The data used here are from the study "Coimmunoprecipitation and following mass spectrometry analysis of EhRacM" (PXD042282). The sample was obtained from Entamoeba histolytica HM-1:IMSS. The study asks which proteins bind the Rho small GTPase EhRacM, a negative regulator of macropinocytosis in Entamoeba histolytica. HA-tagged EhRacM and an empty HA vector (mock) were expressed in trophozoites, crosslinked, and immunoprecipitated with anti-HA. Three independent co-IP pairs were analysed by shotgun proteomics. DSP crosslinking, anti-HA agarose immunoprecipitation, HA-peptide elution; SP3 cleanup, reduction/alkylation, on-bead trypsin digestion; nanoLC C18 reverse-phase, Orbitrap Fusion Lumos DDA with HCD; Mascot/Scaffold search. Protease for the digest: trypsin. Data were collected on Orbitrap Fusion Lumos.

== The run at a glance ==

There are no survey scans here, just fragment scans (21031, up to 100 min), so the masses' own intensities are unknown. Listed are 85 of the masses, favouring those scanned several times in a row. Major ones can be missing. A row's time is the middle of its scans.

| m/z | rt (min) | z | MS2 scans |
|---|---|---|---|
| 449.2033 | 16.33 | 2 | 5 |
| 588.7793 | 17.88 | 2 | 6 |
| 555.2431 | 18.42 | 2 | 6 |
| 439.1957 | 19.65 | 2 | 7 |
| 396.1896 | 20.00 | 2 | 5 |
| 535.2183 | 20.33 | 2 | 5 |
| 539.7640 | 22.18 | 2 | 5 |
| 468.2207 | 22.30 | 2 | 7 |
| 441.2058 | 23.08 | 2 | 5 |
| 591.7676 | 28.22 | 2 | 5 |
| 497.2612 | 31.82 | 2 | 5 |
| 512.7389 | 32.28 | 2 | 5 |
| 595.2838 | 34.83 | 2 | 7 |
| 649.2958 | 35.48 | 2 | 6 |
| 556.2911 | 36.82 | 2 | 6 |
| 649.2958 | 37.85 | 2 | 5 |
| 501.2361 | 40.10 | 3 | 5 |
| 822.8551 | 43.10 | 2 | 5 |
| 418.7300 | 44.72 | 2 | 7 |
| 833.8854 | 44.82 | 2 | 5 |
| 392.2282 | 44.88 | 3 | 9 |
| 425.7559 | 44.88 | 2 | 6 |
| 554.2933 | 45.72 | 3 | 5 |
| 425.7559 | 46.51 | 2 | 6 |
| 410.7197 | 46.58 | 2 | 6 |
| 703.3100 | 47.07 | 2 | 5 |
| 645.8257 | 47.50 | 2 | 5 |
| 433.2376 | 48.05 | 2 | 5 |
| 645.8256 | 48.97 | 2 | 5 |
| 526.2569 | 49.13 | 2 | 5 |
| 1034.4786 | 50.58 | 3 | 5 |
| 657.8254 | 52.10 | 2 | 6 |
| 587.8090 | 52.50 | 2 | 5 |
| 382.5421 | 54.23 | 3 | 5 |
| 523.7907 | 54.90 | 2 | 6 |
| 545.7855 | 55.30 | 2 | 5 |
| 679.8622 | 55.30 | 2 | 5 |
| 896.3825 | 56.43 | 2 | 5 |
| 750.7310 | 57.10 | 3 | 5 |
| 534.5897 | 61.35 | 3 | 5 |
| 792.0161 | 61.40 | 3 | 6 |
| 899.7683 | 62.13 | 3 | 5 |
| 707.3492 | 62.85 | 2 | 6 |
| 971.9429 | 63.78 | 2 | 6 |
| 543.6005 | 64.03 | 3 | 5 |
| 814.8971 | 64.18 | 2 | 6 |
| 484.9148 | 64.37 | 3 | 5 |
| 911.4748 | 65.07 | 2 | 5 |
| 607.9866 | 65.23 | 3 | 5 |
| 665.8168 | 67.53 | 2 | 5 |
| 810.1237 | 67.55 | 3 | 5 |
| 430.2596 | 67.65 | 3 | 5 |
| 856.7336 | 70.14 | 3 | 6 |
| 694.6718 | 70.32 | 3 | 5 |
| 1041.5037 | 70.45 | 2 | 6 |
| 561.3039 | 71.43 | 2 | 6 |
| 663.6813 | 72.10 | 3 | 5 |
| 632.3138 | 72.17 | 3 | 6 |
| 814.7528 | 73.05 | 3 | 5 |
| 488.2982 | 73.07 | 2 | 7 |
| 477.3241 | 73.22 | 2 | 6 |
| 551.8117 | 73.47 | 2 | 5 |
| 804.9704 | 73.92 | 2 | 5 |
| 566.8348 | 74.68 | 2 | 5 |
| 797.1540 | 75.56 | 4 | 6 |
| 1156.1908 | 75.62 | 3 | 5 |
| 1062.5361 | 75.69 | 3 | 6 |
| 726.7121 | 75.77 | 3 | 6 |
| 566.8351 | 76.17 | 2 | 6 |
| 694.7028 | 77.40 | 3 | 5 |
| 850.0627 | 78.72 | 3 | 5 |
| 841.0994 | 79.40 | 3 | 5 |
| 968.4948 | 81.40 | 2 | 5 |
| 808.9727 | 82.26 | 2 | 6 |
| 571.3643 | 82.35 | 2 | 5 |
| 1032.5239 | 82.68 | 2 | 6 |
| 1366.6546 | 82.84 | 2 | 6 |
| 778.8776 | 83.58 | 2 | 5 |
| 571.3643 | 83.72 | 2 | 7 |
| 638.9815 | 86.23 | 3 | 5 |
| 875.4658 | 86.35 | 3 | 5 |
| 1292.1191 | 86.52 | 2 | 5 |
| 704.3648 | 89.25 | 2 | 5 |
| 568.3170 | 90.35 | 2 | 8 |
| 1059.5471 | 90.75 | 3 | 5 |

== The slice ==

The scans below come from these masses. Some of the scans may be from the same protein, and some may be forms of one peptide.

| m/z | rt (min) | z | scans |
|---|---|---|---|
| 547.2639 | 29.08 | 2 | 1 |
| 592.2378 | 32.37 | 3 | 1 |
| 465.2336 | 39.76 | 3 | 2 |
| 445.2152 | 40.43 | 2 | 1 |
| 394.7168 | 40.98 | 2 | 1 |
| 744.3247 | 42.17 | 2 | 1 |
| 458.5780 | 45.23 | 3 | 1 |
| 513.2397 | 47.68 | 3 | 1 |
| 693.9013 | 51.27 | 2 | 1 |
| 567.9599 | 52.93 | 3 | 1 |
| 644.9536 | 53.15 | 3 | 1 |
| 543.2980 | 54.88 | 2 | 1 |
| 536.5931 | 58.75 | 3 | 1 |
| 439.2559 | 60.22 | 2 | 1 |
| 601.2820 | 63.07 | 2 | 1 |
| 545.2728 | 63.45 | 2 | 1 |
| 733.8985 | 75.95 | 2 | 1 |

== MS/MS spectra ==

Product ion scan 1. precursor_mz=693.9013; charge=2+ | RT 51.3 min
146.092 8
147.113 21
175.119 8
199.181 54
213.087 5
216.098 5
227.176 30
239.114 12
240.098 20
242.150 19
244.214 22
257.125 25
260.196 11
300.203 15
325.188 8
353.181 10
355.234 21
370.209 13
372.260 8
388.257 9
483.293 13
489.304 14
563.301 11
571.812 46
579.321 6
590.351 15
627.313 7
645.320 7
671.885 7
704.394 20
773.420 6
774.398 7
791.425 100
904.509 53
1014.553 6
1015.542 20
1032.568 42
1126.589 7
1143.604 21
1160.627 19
What each peak is: 147.113: y1 +K, 260.196: y2 +L, 388.257: y3 +Q, 489.304: y4 +T, 590.351: y5 +T, 704.394: y6 +N, 791.425: y7 +S, 904.509: y8 +I, 1032.568: y9 +Q, 1160.627: y10 +Q, 227.176: b2 +LL, 355.234: b3 +Q, 483.293: b4 +Q, 773.420: y7-H2O, 774.398: y7-NH3, 1014.553: y9-H2O, 1015.542: y9-NH3, 1143.604: y10-NH3, 571.812: y10-H2O++, 199.181: a2, 216.098: int. NT, 242.150: int. LQ, 257.125: int. QQ, 370.209: int. LQQ
Putative peptide: LLQQISNTTQLK
Assignment confidence: secure

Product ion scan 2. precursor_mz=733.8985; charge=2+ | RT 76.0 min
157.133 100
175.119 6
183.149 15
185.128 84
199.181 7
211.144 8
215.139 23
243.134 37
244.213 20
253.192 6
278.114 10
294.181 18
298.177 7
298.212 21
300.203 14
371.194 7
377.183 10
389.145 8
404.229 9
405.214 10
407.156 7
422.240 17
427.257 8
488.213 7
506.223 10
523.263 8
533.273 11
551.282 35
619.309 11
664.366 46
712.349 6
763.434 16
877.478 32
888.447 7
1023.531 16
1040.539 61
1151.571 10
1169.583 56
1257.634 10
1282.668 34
What each peak is: 294.181: y2 +FK, 422.240: y3 +Q, 551.282: y4 +E, 664.366: y5 +L, 763.434: y6 +V, 877.478: y7 +N, 1040.539: y8 +Y, 1169.583: y9 +E, 1282.668: y10 +I, 185.128: b2 +AI, 298.212: b3 +I, 427.257: b4 +E, 404.229: y3-H2O, 405.214: y3-NH3, 533.273: y4-H2O, 1151.571: y9-H2O, 157.133: a2, 215.139: int. IE-CO, 243.134: int. IE, 278.114: int. YN, 371.194: int. LEQ, 377.183: int. YNV, 389.145: int. EYN-H2O, 407.156: int. EYN, 506.223: int. EYNV
Putative peptide: AIIEYNVLEQFK
Assignment confidence: secure

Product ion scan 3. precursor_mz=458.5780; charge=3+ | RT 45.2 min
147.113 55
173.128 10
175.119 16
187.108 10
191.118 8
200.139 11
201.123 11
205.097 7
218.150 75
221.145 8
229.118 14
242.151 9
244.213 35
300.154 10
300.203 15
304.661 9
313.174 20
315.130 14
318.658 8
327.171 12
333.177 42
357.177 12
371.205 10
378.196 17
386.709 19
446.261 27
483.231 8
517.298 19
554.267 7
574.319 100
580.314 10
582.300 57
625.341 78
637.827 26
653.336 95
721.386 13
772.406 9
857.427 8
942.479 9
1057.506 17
What each peak is: 147.113: y1 +K, 218.150: y2 +A, 333.177: y3 +D, 446.261: y4 +I, 517.298: y5 +A, 574.319: y6 +G, 721.386: y7 +F, 580.314: y11++, 637.827: y12++ +D, 371.205: b3 +VDR, 582.300: b5 +PN, 653.336: b6 +A, 327.171: b6++, 857.427: b8 +FG, 200.139: y2-H2O, 201.123: y2-NH3, 318.658: b6-NH3++, 187.108: a2, 625.341: a6, 205.097: int. FG, 229.118: int. ID, 242.151: int. GAI, 300.154: int. AID, 357.177: int. GAID, 483.231: int. DRPN
Putative peptide: VDRPNAFGAIDAK
Assignment confidence: secure

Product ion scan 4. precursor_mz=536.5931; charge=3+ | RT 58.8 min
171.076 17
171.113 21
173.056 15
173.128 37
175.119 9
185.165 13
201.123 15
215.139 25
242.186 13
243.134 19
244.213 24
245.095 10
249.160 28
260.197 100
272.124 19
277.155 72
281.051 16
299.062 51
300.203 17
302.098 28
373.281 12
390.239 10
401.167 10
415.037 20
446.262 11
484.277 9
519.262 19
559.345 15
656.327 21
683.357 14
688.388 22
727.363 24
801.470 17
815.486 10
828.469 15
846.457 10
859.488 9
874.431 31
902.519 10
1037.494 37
What each peak is: 175.119: y1 +R, 519.262: y4 +GTW, 656.327: y5 +H, 727.363: y6 +A, 874.431: y7 +F, 1037.494: y8 +Y, 171.113: b2 +AV
Putative peptide: AVGDEVYFAHGTWR
Assignment confidence: secure

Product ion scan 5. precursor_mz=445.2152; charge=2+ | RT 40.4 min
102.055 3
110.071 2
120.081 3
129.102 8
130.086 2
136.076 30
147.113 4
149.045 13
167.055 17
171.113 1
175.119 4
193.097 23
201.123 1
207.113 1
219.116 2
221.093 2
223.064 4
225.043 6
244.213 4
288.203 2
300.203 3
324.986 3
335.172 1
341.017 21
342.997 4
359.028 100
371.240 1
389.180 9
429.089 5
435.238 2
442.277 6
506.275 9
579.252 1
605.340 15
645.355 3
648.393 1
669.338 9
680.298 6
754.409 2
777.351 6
What each peak is: 175.119: y1 +R, 288.203: y2 +L, 435.238: y3 +M(+15.99), 506.275: y4 +A, 669.338: y5 +Y, 335.172: y5++, 221.093: b2 +GY, 371.240: y3-CH4SO, 442.277: y4-CH4SO, 605.340: y5-CH4SO, 193.097: a2, 136.076: imm. Y
Putative peptide: GYYAM(+15.99)LR
Assignment confidence: secure

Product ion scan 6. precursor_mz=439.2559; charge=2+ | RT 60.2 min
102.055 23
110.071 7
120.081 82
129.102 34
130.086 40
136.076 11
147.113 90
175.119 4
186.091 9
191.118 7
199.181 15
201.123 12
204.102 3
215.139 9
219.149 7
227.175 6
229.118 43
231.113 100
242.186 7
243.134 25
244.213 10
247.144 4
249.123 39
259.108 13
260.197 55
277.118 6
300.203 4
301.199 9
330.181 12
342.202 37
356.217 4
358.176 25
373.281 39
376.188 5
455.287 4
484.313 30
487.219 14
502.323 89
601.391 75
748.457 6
What each peak is: 147.113: y1 +K, 260.197: y2 +I, 373.281: y3 +L, 502.323: y4 +E, 601.391: y5 +V, 301.199: y5++, 748.457: y6 +F, 277.118: b2 +EF, 376.188: b3 +V, 129.102: y1-H2O, 130.086: y1-NH3, 242.186: y2-H2O, 484.313: y4-H2O, 259.108: b2-H2O, 358.176: b3-H2O, 487.219: b4-H2O, 102.055: a1, 249.123: a2, 199.181: int. LI-CO, 201.123: int. VE-CO, 215.139: int. EL-CO, 219.149: int. FV-CO, 227.175: int. LI, 229.118: int. VE, 243.134: int. EL, 247.144: int. FV, 342.202: int. VEL, 356.217: int. ELI, 455.287: int. VELI, 120.081: imm. F
Putative peptide: EFVELIK
Assignment confidence: secure

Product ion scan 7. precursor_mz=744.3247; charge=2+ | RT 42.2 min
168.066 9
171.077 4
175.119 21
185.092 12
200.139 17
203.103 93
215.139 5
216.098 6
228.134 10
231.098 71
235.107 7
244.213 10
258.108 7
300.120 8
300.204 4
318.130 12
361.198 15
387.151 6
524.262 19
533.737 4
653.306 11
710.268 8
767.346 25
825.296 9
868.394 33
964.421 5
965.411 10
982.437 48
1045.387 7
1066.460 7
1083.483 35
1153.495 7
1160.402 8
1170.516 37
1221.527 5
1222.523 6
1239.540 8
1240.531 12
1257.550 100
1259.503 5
What each peak is: 175.119: y1 +R, 361.198: y2 +W, 524.262: y3 +Y, 653.306: y4 +E, 767.346: y5 +N, 868.394: y6 +T, 982.437: y7 +N, 1083.483: y8 +T, 1170.516: y9 +S, 1257.550: y10 +S, 231.098: b2 +TE, 318.130: b3 +S, 964.421: y7-H2O, 965.411: y7-NH3, 1066.460: y8-NH3, 533.737: y8-NH3++, 1153.495: y9-NH3, 1239.540: y10-H2O, 1240.531: y10-NH3, 300.120: b3-H2O, 387.151: b4-H2O, 203.103: a2, 216.098: int. TN
Putative peptide: TESSTNTNEYWR
Assignment confidence: secure

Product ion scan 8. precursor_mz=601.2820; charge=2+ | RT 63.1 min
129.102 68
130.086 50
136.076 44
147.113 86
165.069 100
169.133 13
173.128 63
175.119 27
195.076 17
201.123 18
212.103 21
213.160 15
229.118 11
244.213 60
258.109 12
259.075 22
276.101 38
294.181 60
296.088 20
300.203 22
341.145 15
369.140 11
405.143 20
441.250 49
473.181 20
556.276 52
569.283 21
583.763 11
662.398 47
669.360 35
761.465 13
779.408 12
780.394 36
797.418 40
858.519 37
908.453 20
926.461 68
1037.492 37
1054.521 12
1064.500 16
What each peak is: 147.113: y1 +K, 294.181: y2 +F, 441.250: y3 +F, 556.276: y4 +D, 669.360: y5 +L, 797.418: y6 +Q, 926.461: y7 +E, 1054.521: y8 +Q, 276.101: b2 +M(+15.99)Q, 405.143: b3 +E, 129.102: y1-H2O, 130.086: y1-NH3, 779.408: y6-H2O, 780.394: y6-NH3, 908.453: y7-H2O, 1037.492: y8-NH3, 212.103: b2-CH4SO, 259.075: b2-NH3, 341.145: b3-CH4SO, 569.283: precursor-CH4SO++, 201.123: int. LD-CO, 229.118: int. LD, 258.109: int. QE
Putative peptide: M(+15.99)QEQLDFFK
Assignment confidence: secure

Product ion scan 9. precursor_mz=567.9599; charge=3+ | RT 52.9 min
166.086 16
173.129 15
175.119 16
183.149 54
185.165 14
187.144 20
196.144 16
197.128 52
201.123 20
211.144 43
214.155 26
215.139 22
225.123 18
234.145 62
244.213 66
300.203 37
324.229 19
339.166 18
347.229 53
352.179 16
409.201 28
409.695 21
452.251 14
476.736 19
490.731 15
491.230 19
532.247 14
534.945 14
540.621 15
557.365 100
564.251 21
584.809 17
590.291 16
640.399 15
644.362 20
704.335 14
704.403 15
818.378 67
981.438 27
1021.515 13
What each peak is: 234.145: y2 +SK, 347.229: y3 +L, 557.365: y5 +PI, 704.403: y6 +M(+15.99), 640.399: y6-CH4SO, 225.123: b2-NH3, 339.166: b3-H2O, 452.251: b4-H2O, 590.291: b5-NH3, 704.335: b6-NH3, 352.179: b6-H2O++, 818.378: b7-NH3, 409.201: b7-H2O++, 409.695: b7-NH3++, 981.438: b8-NH3, 490.731: b8-H2O++, 491.230: b8-NH3++, 564.251: b9-H2O++, 214.155: a2, 173.129: int. LS-CO, 183.149: int. PI-CO, 201.123: int. LS, 211.144: int. PI, 324.229: int. PIL
Putative peptide: QLDIHNNYM(+15.99)PILSK
Assignment confidence: probable

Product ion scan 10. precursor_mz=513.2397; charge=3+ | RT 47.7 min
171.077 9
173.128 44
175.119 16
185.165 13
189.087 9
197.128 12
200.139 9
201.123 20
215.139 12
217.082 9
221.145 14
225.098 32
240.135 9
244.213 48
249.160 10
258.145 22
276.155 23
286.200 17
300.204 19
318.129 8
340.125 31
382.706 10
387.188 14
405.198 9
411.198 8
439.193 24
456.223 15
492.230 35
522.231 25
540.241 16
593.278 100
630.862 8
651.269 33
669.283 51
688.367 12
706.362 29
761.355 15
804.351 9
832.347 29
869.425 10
What each peak is: 276.155: y2 +EK, 405.198: y3 +E, 492.230: y4 +S, 593.278: y5 +T, 706.362: y6 +L, 869.425: y7 +Y, 225.098: b2 +SH, 340.125: b3 +D, 439.193: b4 +V, 540.241: b5 +T, 669.283: b6 +E, 832.347: b7 +Y, 258.145: y2-H2O, 387.188: y3-H2O, 522.231: b5-H2O, 651.269: b6-H2O, 411.198: a4, 804.351: a7, 171.077: int. TS-H2O, 173.128: int. VT-CO, 189.087: int. TS, 197.128: int. LT-H2O, 201.123: int. VT, 215.139: int. LT, 217.082: int. SE, 318.129: int. TSE
Putative peptide: SHDVTEYLTSEEK
Assignment confidence: secure

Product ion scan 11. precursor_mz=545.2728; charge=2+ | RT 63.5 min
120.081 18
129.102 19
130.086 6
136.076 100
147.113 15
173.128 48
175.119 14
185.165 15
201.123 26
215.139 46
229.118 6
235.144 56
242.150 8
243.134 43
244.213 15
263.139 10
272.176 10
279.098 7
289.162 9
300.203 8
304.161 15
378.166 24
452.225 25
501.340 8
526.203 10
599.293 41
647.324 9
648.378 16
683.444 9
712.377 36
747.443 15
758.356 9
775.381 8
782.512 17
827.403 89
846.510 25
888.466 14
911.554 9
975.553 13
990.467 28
What each peak is: 175.119: y1 +R, 289.162: y3 +GG, 452.225: y4 +Y, 599.293: y5 +F, 712.377: y6 +L, 827.403: y7 +D, 990.467: y8 +Y, 263.139: b2 +VY, 378.166: b3 +D, 235.144: a2, 201.123: int. DL-CO, 229.118: int. DL, 279.098: int. YD, 120.081: imm. F, 136.076: imm. Y
Putative peptide: VYDLFYGGR
Assignment confidence: secure
Another precursor seems to contribute: IEVVM(+15.99)LQLK (2+, m/z 544.82): 147.113: y1, 243.134: b2, 501.340: y4, 648.378: y5, 747.443: y6, 846.510: y7, 975.553: y8

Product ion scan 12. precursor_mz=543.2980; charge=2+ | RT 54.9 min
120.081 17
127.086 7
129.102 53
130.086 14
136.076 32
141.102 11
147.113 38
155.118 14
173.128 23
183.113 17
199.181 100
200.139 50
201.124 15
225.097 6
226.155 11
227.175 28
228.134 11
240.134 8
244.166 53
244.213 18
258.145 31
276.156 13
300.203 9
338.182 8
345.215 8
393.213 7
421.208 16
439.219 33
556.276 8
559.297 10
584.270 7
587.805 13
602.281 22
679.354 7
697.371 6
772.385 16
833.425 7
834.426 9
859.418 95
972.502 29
What each peak is: 147.113: y1 +K, 276.156: y2 +E, 439.219: y3 +Y, 602.281: y4 +Y, 772.385: y6 +GL, 859.418: y7 +S, 972.502: y8 +L, 227.175: b2 +IL, 129.102: y1-H2O, 130.086: y1-NH3, 258.145: y2-H2O, 421.208: y3-H2O, 584.270: y4-H2O, 199.181: a2, 173.128: int. LS-CO, 183.113: int. LS-H2O, 201.124: int. LS, 136.076: imm. Y
Putative peptide: ILSGLYYEK
Assignment confidence: secure

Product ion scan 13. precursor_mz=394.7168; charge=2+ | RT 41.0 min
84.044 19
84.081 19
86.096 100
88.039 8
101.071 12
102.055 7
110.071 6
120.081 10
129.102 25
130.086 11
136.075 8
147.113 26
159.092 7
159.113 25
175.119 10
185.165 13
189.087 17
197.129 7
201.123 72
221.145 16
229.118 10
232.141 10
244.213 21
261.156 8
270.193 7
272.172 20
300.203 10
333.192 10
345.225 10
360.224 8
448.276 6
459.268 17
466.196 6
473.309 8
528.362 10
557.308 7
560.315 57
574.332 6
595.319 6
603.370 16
What each peak is: 175.119: y1 +R, 232.141: y2 +G, 345.225: y3 +L, 459.268: y4 +N, 560.315: y5 +T, 229.118: b2 +DL, 88.039: a1, 201.123: a2, 86.096: imm. L/I
Putative peptide: DLTNLGR
Assignment confidence: probable

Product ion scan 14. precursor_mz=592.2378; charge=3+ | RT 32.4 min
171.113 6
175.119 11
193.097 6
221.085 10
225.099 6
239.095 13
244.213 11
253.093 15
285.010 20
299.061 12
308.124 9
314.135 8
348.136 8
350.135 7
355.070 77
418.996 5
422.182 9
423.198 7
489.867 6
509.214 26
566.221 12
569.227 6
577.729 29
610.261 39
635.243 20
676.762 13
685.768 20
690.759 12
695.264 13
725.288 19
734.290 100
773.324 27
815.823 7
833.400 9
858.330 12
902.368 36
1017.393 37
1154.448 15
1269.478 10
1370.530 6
What each peak is: 175.119: y1 +R, 422.182: y3 +C(+57.02)S, 509.214: y4 +S, 610.261: y5 +T, 773.324: y6 +Y, 902.368: y7 +E, 1017.393: y8 +D, 1154.448: y9 +H, 577.729: y9++, 1269.478: y10 +D, 635.243: y10++, 1370.530: y11 +T, 685.768: y11++, 734.290: y12++ +P, 489.867: y12+++, 815.823: y13++ +Y, 308.124: b3 +SGY, 676.762: y11-H2O++, 725.288: y12-H2O++, 225.099: int. DH-CO, 253.093: int. DH, 314.135: int. PTD, 566.221: int. PTDHD, 695.264: int. PTDHDE
Putative peptide: SGYPTDHDEYTSC(+57.02)SR
Assignment confidence: secure

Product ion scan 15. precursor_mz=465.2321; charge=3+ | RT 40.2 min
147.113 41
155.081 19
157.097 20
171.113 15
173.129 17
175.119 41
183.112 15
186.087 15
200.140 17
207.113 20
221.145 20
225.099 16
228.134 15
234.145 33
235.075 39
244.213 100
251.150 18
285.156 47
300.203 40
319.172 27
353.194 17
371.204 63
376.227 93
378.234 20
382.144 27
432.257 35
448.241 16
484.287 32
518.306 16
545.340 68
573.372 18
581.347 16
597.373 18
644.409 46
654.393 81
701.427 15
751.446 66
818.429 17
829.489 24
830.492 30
What each peak is: 147.113: y1 +K, 234.145: y2 +S, 371.204: y3 +H, 484.287: y4 +I, 597.373: y5 +L, 654.393: y6 +G, 751.446: y7 +P, 376.227: y7++, 235.075: b2 +M(+15.99)S, 382.144: b3 +F, 353.194: y3-H2O, 518.306: int. PGLIH
Putative peptide: M(+15.99)SFSSSPGLIHSK
Assignment confidence: secure
Another precursor seems to contribute: VGQVLISGR (2+, m/z 464.78): 157.097: b2, 175.119: y1, 285.156: b3, 319.172: y3, 432.257: y4, 545.340: y5, 644.409: y6, 829.489: y8

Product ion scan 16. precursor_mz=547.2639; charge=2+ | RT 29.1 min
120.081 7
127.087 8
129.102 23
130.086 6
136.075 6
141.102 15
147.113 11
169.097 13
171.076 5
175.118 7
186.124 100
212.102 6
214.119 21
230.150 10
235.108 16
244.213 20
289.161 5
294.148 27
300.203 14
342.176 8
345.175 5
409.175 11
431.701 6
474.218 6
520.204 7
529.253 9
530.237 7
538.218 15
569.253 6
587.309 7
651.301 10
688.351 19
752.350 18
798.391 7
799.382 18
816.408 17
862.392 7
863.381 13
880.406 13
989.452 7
What each peak is: 147.113: y1 +K, 294.148: y2 +M(+15.99), 409.175: y3 +D, 538.218: y4 +E, 651.301: y5 +I, 752.350: y6 +T, 880.406: y7 +Q, 214.119: b2 +NV, 342.176: b3 +Q, 129.102: y1-H2O, 130.086: y1-NH3, 230.150: y2-CH4SO, 345.175: y3-CH4SO, 474.218: y4-CH4SO, 520.204: y4-H2O, 688.351: y6-CH4SO, 816.408: y7-CH4SO, 862.392: y7-H2O, 863.381: y7-NH3, 431.701: y7-H2O++, 186.124: a2
Putative peptide: NVQTIEDM(+15.99)K
Assignment confidence: secure

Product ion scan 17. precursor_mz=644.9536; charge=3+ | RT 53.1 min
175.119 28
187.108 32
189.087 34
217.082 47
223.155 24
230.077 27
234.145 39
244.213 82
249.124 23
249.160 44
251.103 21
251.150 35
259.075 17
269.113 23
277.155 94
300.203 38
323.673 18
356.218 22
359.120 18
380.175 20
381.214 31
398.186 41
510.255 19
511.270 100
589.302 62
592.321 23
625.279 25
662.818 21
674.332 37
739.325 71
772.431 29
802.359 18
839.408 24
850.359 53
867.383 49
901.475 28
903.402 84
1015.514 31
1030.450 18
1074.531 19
What each peak is: 234.145: y2 +SK, 381.214: y3 +F, 510.255: y4 +E, 625.279: y5 +D, 739.325: y6 +N, 867.383: y7 +Q, 1030.450: y8 +Y, 251.150: b2 +HI, 398.186: b3 +M(+15.99), 511.270: b4 +L, 674.332: b5 +Y, 903.402: b7 +ND, 850.359: b13++, 380.175: b3-H2O, 839.408: b7-CH4SO, 223.155: a2, 230.077: int. ND, 249.160: int. LY-CO, 277.155: int. LY, 359.120: int. NDE
Putative peptide: HIM(+15.99)LYNDYQNDEFSK
Assignment confidence: secure

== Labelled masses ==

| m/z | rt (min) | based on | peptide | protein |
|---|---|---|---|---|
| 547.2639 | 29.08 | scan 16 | NVQTIEDM(+15.99)K | Phospholipase B-like (C4M934) |
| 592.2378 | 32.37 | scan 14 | SGYPTDHDEYTSC(+57.02)SR | Phospholipase B-like (C4M934) |
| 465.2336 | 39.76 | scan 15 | M(+15.99)SFSSSPGLIHSK | Phospholipase B-like (C4M934) |
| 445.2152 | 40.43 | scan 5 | GYYAM(+15.99)LR | Phospholipase B-like (C4M934) |
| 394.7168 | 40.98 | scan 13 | DLTNLGR | Thioredoxin, putative (C4M1U3) |
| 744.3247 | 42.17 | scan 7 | TESSTNTNEYWR | Phospholipase B-like (C4M934) |
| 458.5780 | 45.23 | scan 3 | VDRPNAFGAIDAK | Phospholipase B-like (C4M934) |
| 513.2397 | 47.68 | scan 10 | SHDVTEYLTSEEK | Phospholipase B-like (C4M934) |
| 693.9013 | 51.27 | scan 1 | LLQQISNTTQLK | Thioredoxin, putative (C4M1U3) |
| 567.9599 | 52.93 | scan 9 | QLDIHNNYM(+15.99)PILSK | Thioredoxin, putative (C4M1U3) |
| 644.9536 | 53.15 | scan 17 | HIM(+15.99)LYNDYQNDEFSK | Phospholipase B-like (C4M934) |
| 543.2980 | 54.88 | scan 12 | ILSGLYYEK | Phospholipase B-like (C4M934) |
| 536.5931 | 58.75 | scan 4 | AVGDEVYFAHGTWR | Phospholipase B-like (C4M934) |
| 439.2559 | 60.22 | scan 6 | EFVELIK | Phospholipase B-like (C4M934) |
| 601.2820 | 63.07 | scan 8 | M(+15.99)QEQLDFFK | Phospholipase B-like (C4M934) |
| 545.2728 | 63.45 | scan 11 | VYDLFYGGR | Phospholipase B-like (C4M934) |
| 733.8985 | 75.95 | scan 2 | AIIEYNVLEQFK | Thioredoxin, putative (C4M1U3) |

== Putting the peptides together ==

- Scans 1, 2, 9 and 13: 4 peptides of Thioredoxin, putative (EHI_027550, C4M1U3). These scans cover residues 74-80, 226-237, 245-258 and 289-300 of its 300 residues.
- Scans 3, 4, 5, 6, 7, 8, 10, 11, 12, 14, 15, 16 and 17: 13 peptides of Phospholipase B-like (EHI_097630, C4M934). These scans cover residues 108-128, 206-226, 230-238, 242-254, 295-303, 307-313, 352-364, 383-397, 407-430 and 445-457 of its 509 residues.